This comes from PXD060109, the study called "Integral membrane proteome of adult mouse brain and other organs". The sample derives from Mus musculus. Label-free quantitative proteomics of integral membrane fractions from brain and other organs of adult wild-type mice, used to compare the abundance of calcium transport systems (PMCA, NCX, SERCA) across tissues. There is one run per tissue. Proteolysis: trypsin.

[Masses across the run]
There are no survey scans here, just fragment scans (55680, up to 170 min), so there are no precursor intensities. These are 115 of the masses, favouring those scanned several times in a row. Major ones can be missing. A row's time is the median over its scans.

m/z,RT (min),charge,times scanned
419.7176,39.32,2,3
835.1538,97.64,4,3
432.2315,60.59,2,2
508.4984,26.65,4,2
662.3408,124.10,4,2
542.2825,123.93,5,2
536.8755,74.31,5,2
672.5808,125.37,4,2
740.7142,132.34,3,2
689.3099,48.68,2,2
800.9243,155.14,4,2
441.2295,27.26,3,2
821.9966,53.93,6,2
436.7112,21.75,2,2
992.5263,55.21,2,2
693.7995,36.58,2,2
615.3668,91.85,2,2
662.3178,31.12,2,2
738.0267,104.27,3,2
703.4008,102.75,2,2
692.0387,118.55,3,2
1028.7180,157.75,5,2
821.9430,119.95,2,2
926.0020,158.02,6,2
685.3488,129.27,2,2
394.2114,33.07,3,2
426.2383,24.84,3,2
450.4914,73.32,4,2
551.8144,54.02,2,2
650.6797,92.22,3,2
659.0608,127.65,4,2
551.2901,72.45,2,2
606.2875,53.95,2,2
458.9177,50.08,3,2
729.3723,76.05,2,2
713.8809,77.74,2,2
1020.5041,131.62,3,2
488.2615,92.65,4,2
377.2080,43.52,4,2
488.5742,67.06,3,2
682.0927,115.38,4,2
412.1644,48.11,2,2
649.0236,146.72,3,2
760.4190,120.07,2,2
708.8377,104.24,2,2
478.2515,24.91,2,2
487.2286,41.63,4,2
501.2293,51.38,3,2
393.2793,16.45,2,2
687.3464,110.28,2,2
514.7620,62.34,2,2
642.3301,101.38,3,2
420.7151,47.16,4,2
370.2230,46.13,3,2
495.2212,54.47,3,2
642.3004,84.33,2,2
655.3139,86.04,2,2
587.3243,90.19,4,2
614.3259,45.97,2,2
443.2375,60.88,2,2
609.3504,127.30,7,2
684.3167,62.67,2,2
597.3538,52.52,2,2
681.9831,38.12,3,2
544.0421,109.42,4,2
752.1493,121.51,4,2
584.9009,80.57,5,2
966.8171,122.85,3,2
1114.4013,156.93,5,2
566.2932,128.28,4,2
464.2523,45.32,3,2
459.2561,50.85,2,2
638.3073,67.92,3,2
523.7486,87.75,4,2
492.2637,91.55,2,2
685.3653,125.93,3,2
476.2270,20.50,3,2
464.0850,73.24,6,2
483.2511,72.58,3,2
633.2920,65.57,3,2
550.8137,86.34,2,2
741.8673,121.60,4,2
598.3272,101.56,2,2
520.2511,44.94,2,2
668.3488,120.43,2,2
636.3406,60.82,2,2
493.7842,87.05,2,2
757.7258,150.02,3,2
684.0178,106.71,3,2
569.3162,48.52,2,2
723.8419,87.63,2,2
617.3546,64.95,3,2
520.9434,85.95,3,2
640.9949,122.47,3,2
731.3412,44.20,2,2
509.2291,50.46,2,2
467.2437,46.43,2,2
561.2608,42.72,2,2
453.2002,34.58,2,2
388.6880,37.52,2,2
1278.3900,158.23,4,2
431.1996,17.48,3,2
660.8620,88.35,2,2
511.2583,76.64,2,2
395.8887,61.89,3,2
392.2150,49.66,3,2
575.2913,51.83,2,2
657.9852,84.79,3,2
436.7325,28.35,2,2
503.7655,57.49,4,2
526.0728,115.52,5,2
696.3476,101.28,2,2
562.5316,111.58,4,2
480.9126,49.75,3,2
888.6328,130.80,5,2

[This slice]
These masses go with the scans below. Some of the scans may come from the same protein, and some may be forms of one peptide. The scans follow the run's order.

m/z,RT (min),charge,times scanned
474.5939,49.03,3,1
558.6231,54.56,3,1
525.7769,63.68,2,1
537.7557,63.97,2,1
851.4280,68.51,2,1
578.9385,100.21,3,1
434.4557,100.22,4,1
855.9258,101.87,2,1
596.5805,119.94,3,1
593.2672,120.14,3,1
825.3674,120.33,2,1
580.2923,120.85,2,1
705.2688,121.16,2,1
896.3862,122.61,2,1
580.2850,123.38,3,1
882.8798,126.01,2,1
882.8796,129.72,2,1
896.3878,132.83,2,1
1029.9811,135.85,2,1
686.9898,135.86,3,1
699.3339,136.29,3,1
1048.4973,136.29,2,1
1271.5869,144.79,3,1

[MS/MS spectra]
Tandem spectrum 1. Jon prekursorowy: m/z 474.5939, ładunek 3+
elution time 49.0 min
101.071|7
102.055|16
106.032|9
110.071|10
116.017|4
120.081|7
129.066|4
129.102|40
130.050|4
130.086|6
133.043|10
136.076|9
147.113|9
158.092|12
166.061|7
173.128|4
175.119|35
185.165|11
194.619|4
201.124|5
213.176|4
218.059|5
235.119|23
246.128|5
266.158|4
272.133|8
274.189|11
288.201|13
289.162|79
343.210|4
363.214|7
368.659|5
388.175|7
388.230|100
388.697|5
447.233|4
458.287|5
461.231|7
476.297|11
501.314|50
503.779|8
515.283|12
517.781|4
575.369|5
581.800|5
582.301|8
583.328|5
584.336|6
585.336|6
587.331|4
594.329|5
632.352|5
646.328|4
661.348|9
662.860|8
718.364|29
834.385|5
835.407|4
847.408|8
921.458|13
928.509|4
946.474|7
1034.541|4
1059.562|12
Sequence: PHKLVEGC[Carbamidomethyl]LVGGR
How sure: 99%
Other contenders: none
Protein: NADH dehydrogenase [ubiquinone] flavoprotein 1, mitochondrial (Ndufv1, Q91YT0)
Identified fragments:
imm. E: 102.055
imm. H: 110.071
imm. C(cam): 133.043
y1-NH3+: 158.092
y1+: 175.119
y4++: 194.619
internal-GC[Carbamidomethyl]: 218.059
b2+: 235.119
y3-NH3+: 272.133
y3+: 289.162
b3+: 363.214
y4+: 388.230
b4-H2O+: 458.287
b8++: 461.231
b4+: 476.297
y5+: 501.314
b9++: 517.781
b5+: 575.369
y11++: 594.329
y6+: 661.348
y12++: 662.860
y7+: 718.364
y8+: 847.408
b8+: 921.458
y9+: 946.474
b9+: 1034.541
y10+: 1059.562

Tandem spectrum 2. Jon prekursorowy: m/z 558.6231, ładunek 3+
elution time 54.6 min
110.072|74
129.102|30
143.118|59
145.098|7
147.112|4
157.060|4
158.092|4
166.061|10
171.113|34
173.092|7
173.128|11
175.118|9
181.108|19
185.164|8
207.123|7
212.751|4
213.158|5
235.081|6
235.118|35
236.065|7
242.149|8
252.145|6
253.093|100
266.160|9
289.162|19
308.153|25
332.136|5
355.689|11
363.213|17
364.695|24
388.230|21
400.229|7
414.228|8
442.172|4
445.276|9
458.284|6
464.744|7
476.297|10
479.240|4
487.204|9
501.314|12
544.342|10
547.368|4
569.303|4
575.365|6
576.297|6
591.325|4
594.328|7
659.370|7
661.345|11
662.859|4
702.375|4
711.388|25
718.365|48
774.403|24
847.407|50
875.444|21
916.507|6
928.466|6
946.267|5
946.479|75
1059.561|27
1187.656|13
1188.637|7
Compared with scan 1, this peptide measures about 252.09 Da heavier. Shared peaks include that scan's y5+, y6+, y7+, y8+, y9+, y10+, y11++ and y12++. Shifted by that mass: scan 1's b2+ to 487.204 (b4+ here).
Sequence: HDPHKLVEGC[Carbamidomethyl]LVGGR
How sure: 99%
Other contenders: none
Protein: NADH dehydrogenase [ubiquinone] flavoprotein 1, mitochondrial (Ndufv1, Q91YT0)
Identified fragments:
imm. H: 110.072
y1-NH3+: 158.092
y1+: 175.118
internal-LV-CO: 185.164
internal-PH-CO: 207.123
internal-LV: 213.158
b2-H2O+: 235.081
internal-PH: 235.118
b2+: 253.093
internal-HK: 266.160
y3+: 289.162
b5++: 308.153
b3-H2O+: 332.136
b6-H2O++: 355.689
internal-PHK: 363.213
b6++: 364.695
y4+: 388.230
b7++: 414.228
internal-PHKL: 476.297
b4+: 487.204
y5+: 501.314
internal-PHKLV: 575.365
y11++: 594.328
y6+: 661.345
y12++: 662.859
y13-H2O++: 702.375
y13++: 711.388
y7+: 718.365
y8+: 847.407
y9-H2O+: 928.466
y9+: 946.479
y10+: 1059.561
y11+: 1187.656

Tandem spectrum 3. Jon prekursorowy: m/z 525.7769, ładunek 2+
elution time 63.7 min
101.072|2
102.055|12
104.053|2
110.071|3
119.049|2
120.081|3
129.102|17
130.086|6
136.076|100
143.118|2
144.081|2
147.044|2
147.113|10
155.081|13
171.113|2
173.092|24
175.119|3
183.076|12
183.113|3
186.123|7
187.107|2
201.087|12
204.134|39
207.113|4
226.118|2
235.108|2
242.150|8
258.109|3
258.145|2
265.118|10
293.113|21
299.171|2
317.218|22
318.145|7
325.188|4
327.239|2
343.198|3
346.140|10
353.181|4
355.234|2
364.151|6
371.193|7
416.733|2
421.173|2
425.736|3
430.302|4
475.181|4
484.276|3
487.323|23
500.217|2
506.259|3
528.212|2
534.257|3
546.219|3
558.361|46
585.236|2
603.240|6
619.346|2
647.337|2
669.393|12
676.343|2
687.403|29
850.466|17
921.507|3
Sequence: EAYEAGLIGK
How sure: 99%
Other contenders: none
Protein: NADH dehydrogenase [ubiquinone] flavoprotein 1, mitochondrial (Ndufv1, Q91YT0)
Identified fragments:
a1+: 102.055
y1-H2O+: 129.102
y1-NH3+: 130.086
imm. Y: 136.076
internal-GL-CO: 143.118
y1+: 147.113
internal-GL: 171.113
a2+: 173.092
b2-H2O+: 183.076
y2-H2O+: 186.123
y2-NH3+: 187.107
b2+: 201.087
y2+: 204.134
internal-AY-CO: 207.113
internal-AY: 235.108
internal-AGL: 242.150
internal-EAG: 258.109
internal-YE-CO: 265.118
internal-YE: 293.113
y3+: 317.218
b3-H2O+: 346.140
internal-AGLI: 355.234
b3+: 364.151
internal-EAGL: 371.193
y8-H2O++: 416.733
internal-YEAG: 421.173
y8++: 425.736
y4+: 430.302
b4-H2O+: 475.181
y5+: 487.323
b5-H2O+: 546.219
y6+: 558.361
b6-H2O+: 603.240
y7-H2O+: 669.393
y7+: 687.403
y8+: 850.466
y9+: 921.507

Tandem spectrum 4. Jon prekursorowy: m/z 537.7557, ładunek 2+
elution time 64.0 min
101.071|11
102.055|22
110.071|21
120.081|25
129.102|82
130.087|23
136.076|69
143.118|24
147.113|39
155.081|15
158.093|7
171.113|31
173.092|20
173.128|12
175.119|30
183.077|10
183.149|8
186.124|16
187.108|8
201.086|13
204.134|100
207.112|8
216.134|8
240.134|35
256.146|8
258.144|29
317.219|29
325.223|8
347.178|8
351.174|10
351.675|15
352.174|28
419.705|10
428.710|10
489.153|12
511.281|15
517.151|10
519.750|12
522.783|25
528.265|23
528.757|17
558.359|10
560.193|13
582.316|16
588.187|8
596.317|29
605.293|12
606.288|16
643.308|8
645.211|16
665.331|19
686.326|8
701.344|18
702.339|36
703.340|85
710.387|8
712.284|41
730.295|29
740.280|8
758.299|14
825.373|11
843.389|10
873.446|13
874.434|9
Against scan 3, this peptide measures about 23.96 Da heavier. The peaks in common include that scan's b2+, y1+, y2+, y3+ and y6+. Shifted by that mass: that scan's y8+ to 874.434.
Sequence: EAYEAGLIGK and an aluminium ion in place of three protons (+23.958 Da), position not fixed by the fragments
How sure: 90%
Other contenders: none
Protein: NADH dehydrogenase [ubiquinone] flavoprotein 1, mitochondrial (Ndufv1, Q91YT0)
Identified fragments:
a1+: 102.055
y1-H2O+: 129.102
y1-NH3+: 130.087
imm. Y: 136.076
y1+: 147.113
a2+: 173.092
b2-H2O+: 183.077
y2-H2O+: 186.124
y2-NH3+: 187.108
b2+: 201.086
y2+: 204.134
y3+: 317.219
y7-H2O++: 347.178
y8-H2O++: 428.710
a4+: 489.153
b4+: 517.151
prec-H2O++: 528.757
y6+: 558.359
a5+: 560.193
b5+: 588.187
b6+: 645.211
a7+: 730.295
b7-H2O+: 740.280
b7+: 758.299
y8+: 874.434

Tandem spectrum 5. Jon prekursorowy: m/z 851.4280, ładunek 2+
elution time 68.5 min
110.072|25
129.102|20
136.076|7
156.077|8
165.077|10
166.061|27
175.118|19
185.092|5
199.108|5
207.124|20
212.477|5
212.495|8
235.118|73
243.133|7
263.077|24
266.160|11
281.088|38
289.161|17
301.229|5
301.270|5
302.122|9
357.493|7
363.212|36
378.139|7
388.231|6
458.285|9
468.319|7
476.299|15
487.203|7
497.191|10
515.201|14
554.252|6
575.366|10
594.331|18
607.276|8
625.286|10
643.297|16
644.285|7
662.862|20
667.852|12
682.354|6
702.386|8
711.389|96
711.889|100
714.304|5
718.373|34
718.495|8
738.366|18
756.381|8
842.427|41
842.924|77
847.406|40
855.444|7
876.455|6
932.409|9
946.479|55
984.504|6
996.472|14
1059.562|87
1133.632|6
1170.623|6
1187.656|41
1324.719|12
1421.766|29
Against scan 2, this peptide measures about 27.99 Da heavier. Shared peaks include that scan's y7+, y8+, y9+, y10+, y11+, y11++, y12++ and y13++. Moved by the same mass: scan 2's b2+ to 281.088, b4+ to 515.201.
Sequence: [Formyl]-HDPHKLVEGC[Carbamidomethyl]LVGGR
How sure: 90%
Other contenders: none
Protein: NADH dehydrogenase [ubiquinone] flavoprotein 1, mitochondrial (Ndufv1, Q91YT0)
Identified fragments:
imm. H: 110.072
b1+: 166.061
y1+: 175.118
internal-PH-CO: 207.124
internal-PH: 235.118
b2-H2O+: 263.077
internal-HK: 266.160
b2+: 281.088
y3+: 289.161
internal-PHK: 363.212
b3+: 378.139
y4+: 388.231
internal-PHKL: 476.299
a4+: 487.203
b4-H2O+: 497.191
b4+: 515.201
internal-PHKLV: 575.366
y11++: 594.331
b5-H2O+: 625.286
b5+: 643.297
y12++: 662.862
y13-H2O++: 702.386
y13++: 711.389
y13++ M+1: 711.889
y7+: 718.373
b6-H2O+: 738.366
b6+: 756.381
prec-H2O++: 842.427
prec-NH3++: 842.924
y8+: 847.406
b7+: 855.444
y9+: 946.479
b8+: 984.504
y10+: 1059.562
y11-NH3+: 1170.623
y11+: 1187.656
y12+: 1324.719
y13+: 1421.766

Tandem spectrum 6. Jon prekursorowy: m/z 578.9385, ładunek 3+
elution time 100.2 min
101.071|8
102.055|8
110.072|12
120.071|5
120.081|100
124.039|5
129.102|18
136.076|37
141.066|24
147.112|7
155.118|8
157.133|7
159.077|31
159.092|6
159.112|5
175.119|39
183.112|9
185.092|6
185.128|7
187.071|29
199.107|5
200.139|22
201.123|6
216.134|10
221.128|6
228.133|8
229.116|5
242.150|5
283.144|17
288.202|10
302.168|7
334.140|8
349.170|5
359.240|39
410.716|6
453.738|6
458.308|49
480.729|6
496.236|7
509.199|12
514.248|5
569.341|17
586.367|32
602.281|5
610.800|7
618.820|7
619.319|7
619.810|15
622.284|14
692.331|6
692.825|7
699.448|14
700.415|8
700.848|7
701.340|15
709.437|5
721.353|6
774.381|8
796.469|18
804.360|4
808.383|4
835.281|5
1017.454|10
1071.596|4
Sequence: GEFYNEASNLQVAIR and an aluminium ion in place of three protons (+23.958 Da), position not fixed by the fragments
How sure: 90%
Other contenders: none
Protein: NADH dehydrogenase [ubiquinone] flavoprotein 1, mitochondrial (Ndufv1, Q91YT0)
Identified fragments:
imm. Q: 101.071
imm. E: 102.055
imm. F: 120.081
imm. Y: 136.076
internal-AI-CO: 157.133
a2+: 159.077
y1+: 175.119
internal-AI: 185.128
b2+: 187.071
internal-NL-CO: 200.139
internal-NL: 228.133
internal-LQ: 242.150
y2+: 288.202
b3+: 334.140
y3+: 359.240
y4+: 458.308
y5-NH3+: 569.341
y5+: 586.367
y11-H2O++: 610.800
y11++: 619.810
y12-H2O++: 692.331
y12-NH3++: 692.825
y6+: 699.448
y12++: 701.340
y7-NH3+: 796.469
b7+: 835.281

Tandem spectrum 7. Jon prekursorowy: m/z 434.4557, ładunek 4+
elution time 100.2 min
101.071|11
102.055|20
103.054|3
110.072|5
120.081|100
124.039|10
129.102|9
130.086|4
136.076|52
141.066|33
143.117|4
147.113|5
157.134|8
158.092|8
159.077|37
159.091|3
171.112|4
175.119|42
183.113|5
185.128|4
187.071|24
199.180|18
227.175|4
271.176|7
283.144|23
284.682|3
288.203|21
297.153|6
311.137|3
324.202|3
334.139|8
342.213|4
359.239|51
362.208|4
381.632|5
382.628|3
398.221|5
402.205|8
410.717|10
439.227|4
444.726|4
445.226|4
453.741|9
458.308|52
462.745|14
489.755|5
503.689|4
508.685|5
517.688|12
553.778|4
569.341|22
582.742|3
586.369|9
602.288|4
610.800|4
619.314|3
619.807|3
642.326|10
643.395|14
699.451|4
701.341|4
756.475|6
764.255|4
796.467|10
Same neutral mass as scan 6, at another charge and at about the same time. The peaks in common include scan 6's y1+, y2+, y3+, y4+, y5+, y6+, y11++ and y12++.
Sequence: GEFYNEASNLQVAIR plus an aluminium ion in place of three protons (+23.958 Da), site not determined
How sure: 90%
Other contenders: none
Protein: NADH dehydrogenase [ubiquinone] flavoprotein 1, mitochondrial (Ndufv1, Q91YT0)
Identified fragments:
imm. Q: 101.071
imm. E: 102.055
imm. F: 120.081
imm. Y: 136.076
internal-VA-CO: 143.117
internal-AI-CO: 157.134
y1-NH3+: 158.092
a2+: 159.077
internal-VA: 171.112
y1+: 175.119
internal-AI: 185.128
b2+: 187.071
y2-NH3+: 271.176
internal-FY-CO: 283.144
y2+: 288.203
internal-FY: 311.137
b3+: 334.139
y3-NH3+: 342.213
y3+: 359.239
y4+: 458.308
y10-H2O++: 553.778
y5-NH3+: 569.341
y5+: 586.369
y11-H2O++: 610.800
y11++: 619.807
y6+: 699.451
y12++: 701.341
y7-NH3+: 796.467

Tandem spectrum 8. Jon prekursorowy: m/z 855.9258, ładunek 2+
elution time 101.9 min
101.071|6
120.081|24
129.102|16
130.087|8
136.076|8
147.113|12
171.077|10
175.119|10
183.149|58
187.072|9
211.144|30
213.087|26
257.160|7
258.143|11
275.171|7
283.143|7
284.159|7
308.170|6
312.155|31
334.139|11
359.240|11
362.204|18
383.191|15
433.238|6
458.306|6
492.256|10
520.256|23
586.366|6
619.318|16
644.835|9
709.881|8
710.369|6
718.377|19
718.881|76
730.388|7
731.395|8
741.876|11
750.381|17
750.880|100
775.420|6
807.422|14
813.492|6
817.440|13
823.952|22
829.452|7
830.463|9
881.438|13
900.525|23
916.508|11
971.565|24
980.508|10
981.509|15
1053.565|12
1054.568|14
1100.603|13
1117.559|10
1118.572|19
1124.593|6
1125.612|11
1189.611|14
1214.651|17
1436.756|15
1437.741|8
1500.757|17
Against scan 6, this peptide measures about 23.96 Da lighter. The peaks in common include scan 6's b2+, b3+, y1+, y3+, y4+ and y5+.
Sequence: GEFYNEASNLQVAIR
How sure: 99%
Other contenders: none
Protein: NADH dehydrogenase [ubiquinone] flavoprotein 1, mitochondrial (Ndufv1, Q91YT0)
Identified fragments:
imm. Q: 101.071
imm. F: 120.081
imm. Y: 136.076
y1+: 175.119
b2+: 187.072
b3+: 334.139
y3+: 359.240
y4+: 458.306
y5+: 586.366
y7+: 813.492
y8+: 900.525
y9+: 971.565
y10+: 1100.603
y11+: 1214.651

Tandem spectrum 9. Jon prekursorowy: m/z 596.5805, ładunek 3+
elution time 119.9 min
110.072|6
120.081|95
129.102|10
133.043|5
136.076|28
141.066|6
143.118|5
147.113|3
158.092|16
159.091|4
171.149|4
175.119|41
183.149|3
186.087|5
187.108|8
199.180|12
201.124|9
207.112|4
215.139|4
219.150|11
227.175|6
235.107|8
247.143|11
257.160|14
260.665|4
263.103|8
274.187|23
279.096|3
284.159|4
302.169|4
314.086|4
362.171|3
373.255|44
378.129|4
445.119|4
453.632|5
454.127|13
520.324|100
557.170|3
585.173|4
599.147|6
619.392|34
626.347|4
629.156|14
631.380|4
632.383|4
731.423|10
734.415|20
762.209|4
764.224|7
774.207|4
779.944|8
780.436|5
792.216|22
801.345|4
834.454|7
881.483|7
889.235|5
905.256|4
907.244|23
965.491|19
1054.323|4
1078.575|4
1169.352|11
Sequence: NAC[Carbamidomethyl]GSDYDFDVFVVR and an aluminium ion in place of three protons (+23.958 Da), position not fixed by the fragments
How sure: 90%
Other contenders: none
Protein: NADH dehydrogenase [ubiquinone] flavoprotein 1, mitochondrial (Ndufv1, Q91YT0)
Identified fragments:
imm. F: 120.081
imm. C(cam): 133.043
imm. Y: 136.076
a2+: 158.092
y1+: 175.119
b2+: 186.087
internal-VF-CO: 219.150
internal-DF-CO: 235.107
internal-VF: 247.143
y2-NH3+: 257.160
y4++: 260.665
internal-DF: 263.103
y2+: 274.187
internal-YD: 279.096
internal-FDV: 362.171
y3+: 373.255
internal-DFD: 378.129
y4+: 520.324
y5+: 619.392
b6+: 629.156
y6+: 734.415
a7+: 764.224
b7-H2O+: 774.207
b7+: 792.216
y7+: 881.483
b8-H2O+: 889.235
b8+: 907.244
b9+: 1054.323

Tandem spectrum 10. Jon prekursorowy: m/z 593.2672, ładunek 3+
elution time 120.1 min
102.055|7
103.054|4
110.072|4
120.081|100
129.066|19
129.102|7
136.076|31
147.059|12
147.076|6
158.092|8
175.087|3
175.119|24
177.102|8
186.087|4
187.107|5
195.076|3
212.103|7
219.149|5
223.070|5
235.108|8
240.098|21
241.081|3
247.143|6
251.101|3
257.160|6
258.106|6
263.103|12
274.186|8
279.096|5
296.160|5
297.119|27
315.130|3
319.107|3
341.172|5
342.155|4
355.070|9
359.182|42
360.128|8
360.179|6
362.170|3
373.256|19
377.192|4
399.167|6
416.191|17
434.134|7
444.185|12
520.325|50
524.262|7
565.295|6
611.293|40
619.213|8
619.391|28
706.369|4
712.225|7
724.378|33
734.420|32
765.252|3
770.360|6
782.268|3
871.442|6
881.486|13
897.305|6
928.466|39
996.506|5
Compared with scan 9, the neutral mass is about 9.94 Da lighter. Recurring here: that scan's b2+, y1+, y2+, y3+, y4+, y5+, y6+ and y7+. Shifted by that mass: that scan's b6+ to 619.213, b7+ to 782.268, b8+ to 897.305.
Sequence: NAC[Propionamide]GSDYDFDVFVVR
How sure: 85%
Other contenders: none of these (15%)
Protein: NADH dehydrogenase [ubiquinone] flavoprotein 1, mitochondrial (Ndufv1, Q91YT0)
Identified fragments:
imm. F: 120.081
imm. Y: 136.076
a2+: 158.092
y1+: 175.119
b2+: 186.087
internal-VF-CO: 219.149
internal-DF-CO: 235.108
internal-VF: 247.143
internal-DY-CO: 251.101
y2-NH3+: 257.160
internal-DF: 263.103
y2+: 274.186
internal-DY: 279.096
internal-C[Propionamide]GS: 319.107
b3+: 360.128
internal-FDV: 362.170
y3+: 373.256
internal-C[Propionamide]GSD: 434.134
y4+: 520.325
b6+: 619.213
y5+: 619.391
y6+: 734.420
b7-NH3+: 765.252
b7+: 782.268
y7+: 881.486
b8+: 897.305
y8+: 996.506

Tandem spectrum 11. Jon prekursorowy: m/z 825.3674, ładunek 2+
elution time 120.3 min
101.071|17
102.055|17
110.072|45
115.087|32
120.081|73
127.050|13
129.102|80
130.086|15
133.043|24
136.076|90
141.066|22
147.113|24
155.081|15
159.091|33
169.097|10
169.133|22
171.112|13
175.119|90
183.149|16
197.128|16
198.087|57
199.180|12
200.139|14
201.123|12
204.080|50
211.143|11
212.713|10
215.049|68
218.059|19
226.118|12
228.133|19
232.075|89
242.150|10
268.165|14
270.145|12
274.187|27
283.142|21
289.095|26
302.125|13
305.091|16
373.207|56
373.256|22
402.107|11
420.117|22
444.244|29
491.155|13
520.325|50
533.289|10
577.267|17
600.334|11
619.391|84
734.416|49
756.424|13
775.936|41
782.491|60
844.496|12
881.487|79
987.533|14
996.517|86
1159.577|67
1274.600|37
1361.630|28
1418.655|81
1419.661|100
Compared with scan 10, this peptide measures about 128.06 Da lighter. Shared peaks include scan 10's y1+, y2+, y3+, y4+, y5+, y6+, y7+ and y8+. Shifted by that mass: that scan's b3+ to 232.075 (b2+ here), b6+ to 491.155 (b5+ here).
Sequence: AC[Carbamidomethyl]GSDYDFDVFVVR
How sure: 99%
Other contenders: none
Protein: NADH dehydrogenase [ubiquinone] flavoprotein 1, mitochondrial (Ndufv1, Q91YT0)
Identified fragments:
imm. F: 120.081
imm. C(cam): 133.043
imm. Y: 136.076
y1+: 175.119
a2+: 204.080
internal-C[Carbamidomethyl]G: 218.059
b2+: 232.075
y2+: 274.187
b3+: 289.095
internal-C[Carbamidomethyl]GS: 305.091
y3+: 373.256
internal-C[Carbamidomethyl]GSD: 420.117
b5+: 491.155
y4+: 520.325
y5+: 619.391
y6+: 734.416
y7+: 881.487
y8+: 996.517
y9+: 1159.577
y10+: 1274.600
y11+: 1361.630
y12+: 1418.655
y12+ M+1: 1419.661

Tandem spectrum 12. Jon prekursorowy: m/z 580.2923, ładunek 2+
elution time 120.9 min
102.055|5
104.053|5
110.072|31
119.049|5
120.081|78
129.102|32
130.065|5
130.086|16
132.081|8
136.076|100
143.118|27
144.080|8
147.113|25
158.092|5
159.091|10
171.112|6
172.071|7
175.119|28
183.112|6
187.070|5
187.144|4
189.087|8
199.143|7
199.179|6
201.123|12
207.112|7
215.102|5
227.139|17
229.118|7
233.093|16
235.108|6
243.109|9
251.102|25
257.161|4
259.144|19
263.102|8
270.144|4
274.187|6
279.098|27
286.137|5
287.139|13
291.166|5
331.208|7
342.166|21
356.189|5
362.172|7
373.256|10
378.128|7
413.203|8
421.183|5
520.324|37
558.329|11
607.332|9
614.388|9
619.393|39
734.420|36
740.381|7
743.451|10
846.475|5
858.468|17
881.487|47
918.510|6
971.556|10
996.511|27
Relative to scan 11, this peptide measures about 490.15 Da lighter. Shared peaks include scan 11's y1+, y2+, y3+, y4+, y5+, y6+, y7+ and y8+.
Sequence: YDFDVFVVR
How sure: 99%
Other contenders: none
Protein: NADH dehydrogenase [ubiquinone] flavoprotein 1, mitochondrial (Ndufv1, Q91YT0)
Identified fragments:
imm. F: 120.081
imm. Y: 136.076
y1-NH3+: 158.092
y1+: 175.119
internal-VV: 199.143
internal-DV: 215.102
internal-DF-CO: 235.108
a2+: 251.102
y2-NH3+: 257.161
internal-DF: 263.102
y2+: 274.187
b2+: 279.098
internal-FDV: 362.172
y3+: 373.256
internal-DFD: 378.128
y4+: 520.324
y5+: 619.393
y6+: 734.420
y7+: 881.487
y8+: 996.511

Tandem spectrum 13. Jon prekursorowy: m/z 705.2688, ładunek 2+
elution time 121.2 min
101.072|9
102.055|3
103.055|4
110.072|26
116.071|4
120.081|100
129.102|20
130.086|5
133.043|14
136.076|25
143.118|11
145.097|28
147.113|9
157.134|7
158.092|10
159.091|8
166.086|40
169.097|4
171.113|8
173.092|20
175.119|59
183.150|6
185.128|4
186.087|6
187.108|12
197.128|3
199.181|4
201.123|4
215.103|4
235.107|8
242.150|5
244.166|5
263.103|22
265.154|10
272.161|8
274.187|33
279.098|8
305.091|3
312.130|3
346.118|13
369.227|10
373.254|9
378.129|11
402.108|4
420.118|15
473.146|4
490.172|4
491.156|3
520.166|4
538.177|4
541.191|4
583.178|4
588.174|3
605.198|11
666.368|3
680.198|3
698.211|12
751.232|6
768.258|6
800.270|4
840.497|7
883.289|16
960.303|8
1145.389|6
Sequence: NAC[Carbamidomethyl]GSDYDFDVF
How sure: 99%
Other contenders: none
Protein: NADH dehydrogenase [ubiquinone] flavoprotein 1, mitochondrial (Ndufv1, Q91YT0)
Identified fragments:
imm. F: 120.081
imm. C(cam): 133.043
imm. Y: 136.076
a2+: 158.092
y1+: 166.086
b2+: 186.087
y2+: 265.154
internal-C[Carbamidomethyl]GS: 305.091
b3+: 346.118
internal-DFD: 378.129
internal-C[Carbamidomethyl]GSD: 420.118
b5-NH3+: 473.146
b5+: 490.172
internal-DYDF: 541.191
b6-NH3+: 588.174
b6+: 605.198
b7-NH3+: 751.232
b7+: 768.258
b8+: 883.289
b10+: 1145.389

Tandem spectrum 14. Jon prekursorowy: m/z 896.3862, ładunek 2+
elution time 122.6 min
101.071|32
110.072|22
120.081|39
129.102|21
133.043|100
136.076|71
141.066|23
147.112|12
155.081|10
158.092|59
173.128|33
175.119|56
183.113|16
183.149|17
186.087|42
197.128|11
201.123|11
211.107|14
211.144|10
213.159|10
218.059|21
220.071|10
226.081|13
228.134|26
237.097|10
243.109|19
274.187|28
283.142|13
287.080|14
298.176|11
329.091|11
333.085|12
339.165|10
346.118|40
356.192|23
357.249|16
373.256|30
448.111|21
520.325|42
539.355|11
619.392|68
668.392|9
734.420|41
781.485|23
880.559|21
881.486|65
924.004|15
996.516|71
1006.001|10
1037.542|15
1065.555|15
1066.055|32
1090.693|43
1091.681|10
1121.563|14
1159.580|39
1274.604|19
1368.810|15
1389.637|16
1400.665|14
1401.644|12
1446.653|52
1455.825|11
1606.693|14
Against scan 9, the neutral mass is about 4.04 Da heavier. Shared peaks include scan 9's b2+, y1+, y2+, y3+, y4+, y5+, y6+ and y7+.
Sequence: NAC[Carbamidomethyl]GS[Formyl]DYDFDVFVVR
How sure: 90%
Other contenders: none
Protein: NADH dehydrogenase [ubiquinone] flavoprotein 1, mitochondrial (Ndufv1, Q91YT0)
Identified fragments:
imm. F: 120.081
imm. C(cam): 133.043
imm. Y: 136.076
a2+: 158.092
y1+: 175.119
b2+: 186.087
internal-C[Carbamidomethyl]G: 218.059
y2+: 274.187
b3-NH3+: 329.091
internal-C[Carbamidomethyl]GS[Formyl]: 333.085
b3+: 346.118
y3+: 373.256
internal-C[Carbamidomethyl]GS[Formyl]D: 448.111
y4+: 520.325
y5+: 619.392
y6+: 734.420
y7+: 881.486
y8+: 996.516
y9+: 1159.580
y10+: 1274.604
y11+: 1389.637
y12+: 1446.653
y13+: 1606.693

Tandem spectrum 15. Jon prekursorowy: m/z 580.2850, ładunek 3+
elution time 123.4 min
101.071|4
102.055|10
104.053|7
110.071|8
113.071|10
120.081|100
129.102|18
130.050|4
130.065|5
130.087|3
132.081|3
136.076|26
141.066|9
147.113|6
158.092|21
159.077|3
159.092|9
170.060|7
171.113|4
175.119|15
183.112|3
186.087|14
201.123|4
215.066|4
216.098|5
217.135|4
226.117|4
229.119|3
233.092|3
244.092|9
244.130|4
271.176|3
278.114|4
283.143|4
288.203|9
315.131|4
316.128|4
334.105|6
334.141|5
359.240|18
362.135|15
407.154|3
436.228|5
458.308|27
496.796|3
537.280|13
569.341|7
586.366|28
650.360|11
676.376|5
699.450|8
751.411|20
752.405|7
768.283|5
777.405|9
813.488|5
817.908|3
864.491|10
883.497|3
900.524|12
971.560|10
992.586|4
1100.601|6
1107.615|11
Relative to scan 8, the neutral mass is about 28.00 Da heavier. Recurring here: that scan's y1+, y3+, y4+, y5+, y7+, y8+, y9+ and y10+. Shifted by that mass: that scan's b2+ to 215.066, b3+ to 362.135.
Sequence: [Formyl]-GEFYNEASNLQVAIR
How sure: 85%
Other contenders: none of these (15%)
Protein: NADH dehydrogenase [ubiquinone] flavoprotein 1, mitochondrial (Ndufv1, Q91YT0)
Identified fragments:
imm. Q: 101.071
imm. E: 102.055
imm. F: 120.081
imm. Y: 136.076
internal-AS-H2O: 141.066
y1-NH3+: 158.092
internal-AS: 159.077
internal-VA: 171.113
y1+: 175.119
b2+: 215.066
internal-NE-CO: 216.098
internal-NE: 244.092
y2-NH3+: 271.176
internal-YN: 278.114
y2+: 288.203
internal-NEA: 315.131
a3+: 334.141
y3+: 359.240
b3+: 362.135
internal-YNE: 407.154
y4+: 458.308
y5-NH3+: 569.341
y5+: 586.366
y6+: 699.450
b6+: 768.283
y7+: 813.488
y8-NH3+: 883.497
y8+: 900.524
y9+: 971.560
y10+: 1100.601

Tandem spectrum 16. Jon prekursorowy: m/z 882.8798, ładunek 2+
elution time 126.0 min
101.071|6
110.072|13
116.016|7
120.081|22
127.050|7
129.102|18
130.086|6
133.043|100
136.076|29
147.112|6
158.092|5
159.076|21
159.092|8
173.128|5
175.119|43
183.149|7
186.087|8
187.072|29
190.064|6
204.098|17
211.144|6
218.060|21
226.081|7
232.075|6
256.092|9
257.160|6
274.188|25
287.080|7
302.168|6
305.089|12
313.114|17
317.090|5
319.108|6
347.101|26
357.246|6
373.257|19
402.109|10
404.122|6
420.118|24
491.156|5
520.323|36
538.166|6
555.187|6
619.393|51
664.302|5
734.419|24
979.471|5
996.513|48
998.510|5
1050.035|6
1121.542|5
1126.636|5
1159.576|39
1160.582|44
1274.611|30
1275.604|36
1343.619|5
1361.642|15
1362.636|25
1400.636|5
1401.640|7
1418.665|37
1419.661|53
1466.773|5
Against scan 10, the neutral mass is about 13.03 Da lighter. Shared peaks include that scan's y1+, y2+, y3+, y4+, y5+, y6+ and y8+. Shifted by that mass: scan 10's b3+ to 347.101.
Sequence: N[Deamidated]AC[Carbamidomethyl]GSDYDFDVFVVR
How sure: 98%
Other contenders: none
Protein: NADH dehydrogenase [ubiquinone] flavoprotein 1, mitochondrial (Ndufv1, Q91YT0)
Identified fragments:
imm. F: 120.081
imm. C(cam): 133.043
imm. Y: 136.076
y1-NH3+: 158.092
a2+: 159.076
y1+: 175.119
b2+: 187.072
internal-C[Carbamidomethyl]G-CO: 190.064
internal-C[Carbamidomethyl]G: 218.060
internal-AC[Carbamidomethyl]: 232.075
y2-NH3+: 257.160
y2+: 274.188
a3+: 319.108
b3+: 347.101
y3+: 373.257
b4+: 404.122
internal-C[Carbamidomethyl]GSD: 420.118
b5+: 491.156
y4+: 520.323
y5+: 619.393
y6+: 734.419
y8+: 996.513
y9+: 1159.576
y9+ M+1: 1160.582
y10+: 1274.611
y10+ M+1: 1275.604
y11-H2O+: 1343.619
y11+: 1361.642
y11+ M+1: 1362.636
y12-H2O+: 1400.636
y12-NH3+: 1401.640
y12+: 1418.665
y12+ M+1: 1419.661

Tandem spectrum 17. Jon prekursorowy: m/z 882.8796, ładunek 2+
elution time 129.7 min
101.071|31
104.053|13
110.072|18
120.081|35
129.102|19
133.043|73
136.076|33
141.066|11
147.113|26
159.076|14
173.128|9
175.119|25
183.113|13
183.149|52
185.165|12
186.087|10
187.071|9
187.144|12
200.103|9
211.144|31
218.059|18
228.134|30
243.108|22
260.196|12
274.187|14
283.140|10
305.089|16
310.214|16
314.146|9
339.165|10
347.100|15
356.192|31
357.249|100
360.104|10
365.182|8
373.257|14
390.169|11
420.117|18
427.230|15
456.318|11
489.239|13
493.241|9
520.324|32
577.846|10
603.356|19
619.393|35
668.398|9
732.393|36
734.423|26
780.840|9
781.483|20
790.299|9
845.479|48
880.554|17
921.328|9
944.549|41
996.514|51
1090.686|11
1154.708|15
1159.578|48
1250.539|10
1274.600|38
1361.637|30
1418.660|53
Same precursor as scan 16, but 4 min later. Recurring here: that scan's y4+, y5+, y6+, y8+, y9+, y10+, y11+ and y12+.
Sequence: N[Deamidated]AC[Carbamidomethyl]GSDYDFDVFVVR
How sure: 98%
Other contenders: none
Protein: NADH dehydrogenase [ubiquinone] flavoprotein 1, mitochondrial (Ndufv1, Q91YT0)
Identified fragments:
imm. F: 120.081
imm. C(cam): 133.043
imm. Y: 136.076
a2+: 159.076
y1+: 175.119
b2+: 187.071
y2+: 274.187
internal-C[Carbamidomethyl]GS: 305.089
b3+: 347.100
y3+: 373.257
internal-C[Carbamidomethyl]GSD: 420.117
y4+: 520.324
y5+: 619.393
y6+: 734.423
y13-H2O++: 780.840
y8+: 996.514
y9+: 1159.578
y10+: 1274.600
y11+: 1361.637
y12+: 1418.660

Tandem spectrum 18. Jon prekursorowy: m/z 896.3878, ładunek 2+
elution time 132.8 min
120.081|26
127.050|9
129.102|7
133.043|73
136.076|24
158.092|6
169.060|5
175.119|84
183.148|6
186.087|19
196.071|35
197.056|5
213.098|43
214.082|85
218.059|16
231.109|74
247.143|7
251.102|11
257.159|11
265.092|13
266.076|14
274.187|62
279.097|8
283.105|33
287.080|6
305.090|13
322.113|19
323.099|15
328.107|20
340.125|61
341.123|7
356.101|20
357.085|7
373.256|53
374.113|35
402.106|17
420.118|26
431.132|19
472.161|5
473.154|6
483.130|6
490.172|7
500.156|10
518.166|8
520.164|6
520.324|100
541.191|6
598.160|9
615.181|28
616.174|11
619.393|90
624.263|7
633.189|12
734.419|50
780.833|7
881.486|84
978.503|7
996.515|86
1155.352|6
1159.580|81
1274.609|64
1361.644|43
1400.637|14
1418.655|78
Same precursor as scan 14, but 10 min later. A modification may sit on another residue here, which would move the fragments between the two sites. Shared peaks include scan 14's y3+, y4+, y5+, y6+, y7+, y8+, y9+ and y10+.
Sequence: [Formyl]-NAC[Carbamidomethyl]GSDYDFDVFVVR
How sure: 85%
Other contenders: none of these (15%)
Protein: NADH dehydrogenase [ubiquinone] flavoprotein 1, mitochondrial (Ndufv1, Q91YT0)
Identified fragments:
imm. F: 120.081
imm. C(cam): 133.043
imm. Y: 136.076
y1-NH3+: 158.092
y1+: 175.119
a2+: 186.087
b2-H2O+: 196.071
b2-NH3+: 197.056
b2+: 214.082
internal-C[Carbamidomethyl]G: 218.059
internal-VF: 247.143
internal-DY-CO: 251.102
y2-NH3+: 257.159
y2+: 274.187
internal-DY: 279.097
internal-C[Carbamidomethyl]GS-H2O: 287.080
internal-C[Carbamidomethyl]GS: 305.090
b3-H2O+: 356.101
b3-NH3+: 357.085
y3+: 373.256
b3+: 374.113
internal-C[Carbamidomethyl]GSD: 420.118
b4+: 431.132
a5+: 490.172
b5-H2O+: 500.156
b5+: 518.166
y4+: 520.324
internal-DYDF: 541.191
b6-H2O+: 615.181
y5+: 619.393
b6+: 633.189
y6+: 734.419
y7+: 881.486
y8-H2O+: 978.503
y8+: 996.515
y9+: 1159.580
y10+: 1274.609
y11+: 1361.644
y12-H2O+: 1400.637
y12+: 1418.655

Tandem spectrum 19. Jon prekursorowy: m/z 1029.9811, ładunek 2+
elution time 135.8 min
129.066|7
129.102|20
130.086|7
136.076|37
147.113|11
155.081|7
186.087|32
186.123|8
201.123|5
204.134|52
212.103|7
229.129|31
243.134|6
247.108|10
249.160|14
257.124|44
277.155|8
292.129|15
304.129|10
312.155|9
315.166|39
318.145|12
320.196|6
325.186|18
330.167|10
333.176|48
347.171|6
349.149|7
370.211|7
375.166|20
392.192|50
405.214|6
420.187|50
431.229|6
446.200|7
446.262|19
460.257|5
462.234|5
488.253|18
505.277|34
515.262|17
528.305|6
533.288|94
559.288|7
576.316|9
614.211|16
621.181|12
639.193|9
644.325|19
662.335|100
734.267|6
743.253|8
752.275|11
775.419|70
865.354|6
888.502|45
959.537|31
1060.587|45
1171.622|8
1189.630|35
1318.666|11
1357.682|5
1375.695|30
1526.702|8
Sequence: GAGAYIC[Trioxidation]GEETALIESIEGK
How sure: 90%
Other contenders: none
Protein: NADH dehydrogenase [ubiquinone] flavoprotein 1, mitochondrial (Ndufv1, Q91YT0)
Identified fragments:
b2+: 129.066
y1-H2O+: 129.102
y1-NH3+: 130.086
imm. Y: 136.076
y1+: 147.113
b3+: 186.087
y2-H2O+: 186.123
internal-SI: 201.123
y2+: 204.134
a4+: 229.129
internal-IE: 243.134
internal-YI-CO: 249.160
b4+: 257.124
internal-YI: 277.155
internal-GAY: 292.129
internal-IES-H2O: 312.155
y3-H2O+: 315.166
internal-IES: 330.167
y3+: 333.176
a5+: 392.192
internal-GAYI: 405.214
b5+: 420.187
y4+: 446.262
b6-H2O+: 515.262
y5+: 533.288
y6-H2O+: 644.325
y6+: 662.335
y7+: 775.419
y8+: 888.502
y9+: 959.537
y10+: 1060.587
y11-H2O+: 1171.622
y11+: 1189.630
y12+: 1318.666
y13-H2O+: 1357.682
y13+: 1375.695

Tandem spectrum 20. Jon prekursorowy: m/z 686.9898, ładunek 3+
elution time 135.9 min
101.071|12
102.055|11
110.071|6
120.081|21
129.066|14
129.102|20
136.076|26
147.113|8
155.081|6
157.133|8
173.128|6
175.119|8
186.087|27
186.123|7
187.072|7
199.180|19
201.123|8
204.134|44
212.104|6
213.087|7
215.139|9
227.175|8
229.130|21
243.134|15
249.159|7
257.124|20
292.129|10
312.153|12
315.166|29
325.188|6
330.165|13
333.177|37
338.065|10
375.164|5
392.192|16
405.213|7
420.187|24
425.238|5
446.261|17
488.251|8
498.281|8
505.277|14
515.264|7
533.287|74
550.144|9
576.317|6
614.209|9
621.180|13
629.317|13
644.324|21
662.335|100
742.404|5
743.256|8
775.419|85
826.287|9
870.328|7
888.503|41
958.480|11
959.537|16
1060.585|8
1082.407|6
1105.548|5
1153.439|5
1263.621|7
Same neutral mass as scan 19, in a different charge state and at about the same time. The peaks in common include that scan's y3+, y4+, y5+, y6+, y7+, y8+, y9+ and y10+.
Sequence: GAGAYIC[Trioxidation]GEETALIESIEGK
How sure: 85%
Other contenders: none of these (15%)
Protein: NADH dehydrogenase [ubiquinone] flavoprotein 1, mitochondrial (Ndufv1, Q91YT0)
Identified fragments:
a2+: 101.071
imm. E: 102.055
b2+: 129.066
y1-H2O+: 129.102
imm. Y: 136.076
y1+: 147.113
internal-SI-CO: 173.128
b3+: 186.087
y2-H2O+: 186.123
internal-GE: 187.072
internal-LI-CO: 199.180
internal-SI: 201.123
y2+: 204.134
internal-IE-CO: 215.139
internal-LI: 227.175
a4+: 229.130
internal-IE: 243.134
b4+: 257.124
internal-GAY: 292.129
internal-IES-H2O: 312.153
y3-H2O+: 315.166
internal-IES: 330.165
y3+: 333.177
internal-C[Trioxidation]GE: 338.065
a5+: 392.192
internal-GAYI: 405.213
b5+: 420.187
y4+: 446.261
b6-H2O+: 515.264
y5+: 533.287
y6-H2O+: 644.324
y6+: 662.335
y7+: 775.419
b9+: 870.328
y8+: 888.503
y9+: 959.537
y10+: 1060.585
b11-H2O+: 1082.407
b12-H2O+: 1153.439

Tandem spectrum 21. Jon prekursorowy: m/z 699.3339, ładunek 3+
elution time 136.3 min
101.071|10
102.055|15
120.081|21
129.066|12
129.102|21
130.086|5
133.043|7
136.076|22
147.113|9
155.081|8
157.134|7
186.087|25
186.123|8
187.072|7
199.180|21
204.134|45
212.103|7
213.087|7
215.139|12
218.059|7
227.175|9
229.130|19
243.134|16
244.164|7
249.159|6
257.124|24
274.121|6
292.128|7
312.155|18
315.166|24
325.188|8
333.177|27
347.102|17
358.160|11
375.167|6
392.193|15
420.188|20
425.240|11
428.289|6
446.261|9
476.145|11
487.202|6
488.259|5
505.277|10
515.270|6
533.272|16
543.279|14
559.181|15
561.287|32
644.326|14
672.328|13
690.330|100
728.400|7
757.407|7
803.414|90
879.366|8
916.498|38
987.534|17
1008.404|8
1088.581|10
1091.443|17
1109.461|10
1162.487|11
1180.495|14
Relative to scan 19, the neutral mass is about 37.03 Da heavier. Shared peaks include scan 19's b2+, b3+, b4+, b5+, y1+, y2+, y3+ and y4+.
Sequence: GAGAYIC[Carbamidomethyl]GEETALIES[Formyl]IEGK
How sure: 90%
Other contenders: none
Protein: NADH dehydrogenase [ubiquinone] flavoprotein 1, mitochondrial (Ndufv1, Q91YT0)
Identified fragments:
a2+: 101.071
imm. E: 102.055
b2+: 129.066
y1-H2O+: 129.102
y1-NH3+: 130.086
imm. C(cam): 133.043
imm. Y: 136.076
y1+: 147.113
b3+: 186.087
y2-H2O+: 186.123
internal-GE: 187.072
internal-LI-CO: 199.180
y2+: 204.134
internal-IE-CO: 215.139
internal-C[Carbamidomethyl]G: 218.059
internal-LI: 227.175
a4+: 229.130
internal-IE: 243.134
b4+: 257.124
internal-IC[Carbamidomethyl]: 274.121
internal-GAY: 292.128
y3-H2O+: 315.166
y3+: 333.177
internal-C[Carbamidomethyl]GE: 347.102
internal-IES[Formyl]: 358.160
a5+: 392.193
b5+: 420.188
y4+: 446.261
internal-C[Carbamidomethyl]GEE: 476.145
internal-ES[Formyl]IE: 487.202
a6+: 505.277
b6+: 533.272
y5-H2O+: 543.279
y5+: 561.287
y6+: 690.330
y7+: 803.414
b9+: 879.366
y8+: 916.498
y9+: 987.534
b10+: 1008.404
y10+: 1088.581
b11-H2O+: 1091.443
b11+: 1109.461
b12-H2O+: 1162.487
b12+: 1180.495

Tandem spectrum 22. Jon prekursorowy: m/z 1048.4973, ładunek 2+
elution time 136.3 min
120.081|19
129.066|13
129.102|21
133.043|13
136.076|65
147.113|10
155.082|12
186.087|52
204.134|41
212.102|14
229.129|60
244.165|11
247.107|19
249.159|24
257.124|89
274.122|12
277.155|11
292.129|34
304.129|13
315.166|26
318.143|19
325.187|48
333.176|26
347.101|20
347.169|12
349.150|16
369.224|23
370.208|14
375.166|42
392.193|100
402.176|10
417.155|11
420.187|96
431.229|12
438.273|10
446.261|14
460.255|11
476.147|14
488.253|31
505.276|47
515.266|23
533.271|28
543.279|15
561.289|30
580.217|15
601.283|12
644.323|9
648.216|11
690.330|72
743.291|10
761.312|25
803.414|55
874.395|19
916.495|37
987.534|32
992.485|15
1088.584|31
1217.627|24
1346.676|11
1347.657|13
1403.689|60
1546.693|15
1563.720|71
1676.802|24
The same neutral mass as scan 21, in a different charge state and at about the same time. Recurring here: scan 21's y3+, y4+, y5+, y6+, y7+, y8+, y9+ and y10+.
Sequence: GAGAYIC[Carbamidomethyl]GEETALIES[Formyl]IEGK
How sure: 90%
Other contenders: none
Protein: NADH dehydrogenase [ubiquinone] flavoprotein 1, mitochondrial (Ndufv1, Q91YT0)
Identified fragments:
b2+: 129.066
y1-H2O+: 129.102
imm. C(cam): 133.043
imm. Y: 136.076
y1+: 147.113
b3+: 186.087
y2+: 204.134
a4+: 229.129
internal-YI-CO: 249.159
b4+: 257.124
internal-IC[Carbamidomethyl]: 274.122
internal-YI: 277.155
internal-GAY: 292.129
y3-H2O+: 315.166
y3+: 333.176
internal-C[Carbamidomethyl]GE: 347.101
a5+: 392.193
b5-H2O+: 402.176
b5+: 420.187
y4+: 446.261
internal-C[Carbamidomethyl]GEE: 476.147
a6+: 505.276
b6-H2O+: 515.266
b6+: 533.271
y5-H2O+: 543.279
y5+: 561.289
y6+: 690.330
y7+: 803.414
y8+: 916.495
y9+: 987.534
y10+: 1088.584
y11+: 1217.627
y12+: 1346.676
y13+: 1403.689
y14-NH3+: 1546.693
y14+: 1563.720
y15+: 1676.802

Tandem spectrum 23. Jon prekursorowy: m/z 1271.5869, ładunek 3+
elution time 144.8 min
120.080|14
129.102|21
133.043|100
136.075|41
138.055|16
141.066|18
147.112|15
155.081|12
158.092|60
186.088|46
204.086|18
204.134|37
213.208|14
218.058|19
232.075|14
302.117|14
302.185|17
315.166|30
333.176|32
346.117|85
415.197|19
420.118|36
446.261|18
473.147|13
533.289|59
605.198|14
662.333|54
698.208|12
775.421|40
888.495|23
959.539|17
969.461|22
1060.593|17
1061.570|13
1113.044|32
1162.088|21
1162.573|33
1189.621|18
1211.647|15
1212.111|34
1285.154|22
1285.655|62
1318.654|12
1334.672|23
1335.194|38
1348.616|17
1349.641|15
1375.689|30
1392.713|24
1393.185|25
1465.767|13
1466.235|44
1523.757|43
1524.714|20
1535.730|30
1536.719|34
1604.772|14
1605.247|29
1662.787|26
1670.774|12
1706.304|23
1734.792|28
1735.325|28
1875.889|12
Against scan 13, this peptide measures about 2403.22 Da heavier. Recurring here: that scan's b2+, b3+ and b6+.
Sequence: NAC[Carbamidomethyl]GSDYDFDVFVVRGAGAYIC[Carbamidomethyl]GEETALIESIEGK
How sure: 99%
Other contenders: none
Protein: NADH dehydrogenase [ubiquinone] flavoprotein 1, mitochondrial (Ndufv1, Q91YT0)
Identified fragments:
imm. F: 120.080
y1-H2O+: 129.102
imm. C(cam): 133.043
imm. Y: 136.075
y1+: 147.112
a2+: 158.092
b2+: 186.088
y2+: 204.134
internal-C[Carbamidomethyl]G: 218.058
internal-AC[Carbamidomethyl]: 232.075
y3-H2O+: 315.166
y3+: 333.176
b3+: 346.117
internal-C[Carbamidomethyl]GSD: 420.118
y4+: 446.261
b5-NH3+: 473.147
y5+: 533.289
b6+: 605.198
y6+: 662.333
y7+: 775.421
y8+: 888.495
y9+: 959.539
y10+: 1060.593
y22++: 1162.088
y11+: 1189.621
y24++: 1285.154
y24++ M+1: 1285.655
y12+: 1318.654
y25++: 1334.672
y13+: 1375.689
y14+: 1535.730
y29++: 1604.772

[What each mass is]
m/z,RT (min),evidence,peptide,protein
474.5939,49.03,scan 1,PHKLVEGC[Carbamidomethyl]LVGGR,Ndufv1
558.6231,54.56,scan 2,HDPHKLVEGC[Carbamidomethyl]LVGGR,Ndufv1
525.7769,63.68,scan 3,EAYEAGLIGK,Ndufv1
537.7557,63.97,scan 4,EAYEAGLIGK with an aluminium ion in place of three protons (+23.958 Da) (unlocalised),Ndufv1
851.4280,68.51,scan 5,[Formyl]-HDPHKLVEGC[Carbamidomethyl]LVGGR,Ndufv1
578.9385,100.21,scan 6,GEFYNEASNLQVAIR with an aluminium ion in place of three protons (+23.958 Da); the site is not settled,Ndufv1
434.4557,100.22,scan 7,"GEFYNEASNLQVAIR plus an aluminium ion in place of three protons (+23.958 Da), site not determined",Ndufv1
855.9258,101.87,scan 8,GEFYNEASNLQVAIR,Ndufv1
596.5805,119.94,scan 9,NAC[Carbamidomethyl]GSDYDFDVFVVR with an aluminium ion in place of three protons (+23.958 Da); the site is not settled,Ndufv1
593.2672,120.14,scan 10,NAC[Propionamide]GSDYDFDVFVVR,Ndufv1
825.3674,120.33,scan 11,AC[Carbamidomethyl]GSDYDFDVFVVR,Ndufv1
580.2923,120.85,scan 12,YDFDVFVVR,Ndufv1
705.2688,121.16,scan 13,NAC[Carbamidomethyl]GSDYDFDVF,Ndufv1
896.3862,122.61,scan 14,NAC[Carbamidomethyl]GS[Formyl]DYDFDVFVVR,Ndufv1
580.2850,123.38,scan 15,[Formyl]-GEFYNEASNLQVAIR,Ndufv1
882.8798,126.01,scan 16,N[Deamidated]AC[Carbamidomethyl]GSDYDFDVFVVR,Ndufv1
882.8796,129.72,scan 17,N[Deamidated]AC[Carbamidomethyl]GSDYDFDVFVVR,Ndufv1
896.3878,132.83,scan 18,[Formyl]-NAC[Carbamidomethyl]GSDYDFDVFVVR,Ndufv1
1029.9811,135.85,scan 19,GAGAYIC[Trioxidation]GEETALIESIEGK,Ndufv1
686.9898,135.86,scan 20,GAGAYIC[Trioxidation]GEETALIESIEGK,Ndufv1
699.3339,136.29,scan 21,GAGAYIC[Carbamidomethyl]GEETALIES[Formyl]IEGK,Ndufv1
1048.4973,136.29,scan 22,GAGAYIC[Carbamidomethyl]GEETALIES[Formyl]IEGK,Ndufv1
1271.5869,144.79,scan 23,NAC[Carbamidomethyl]GSDYDFDVFVVRGAGAYIC[Carbamidomethyl]GEETALIESIEGK,Ndufv1

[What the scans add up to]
- Scans 1, 2, 3, 4, 5, 6, 7, 8, 9, 10, 11, 12, 13, 14, 15, 16, 17, 18, 19, 20, 21, 22 and 23: 10 peptides of NADH dehydrogenase [ubiquinone] flavoprotein 1, mitochondrial (Ndufv1, Q91YT0). These scans cover residues 133-147 and 160-219 of its 464 residues.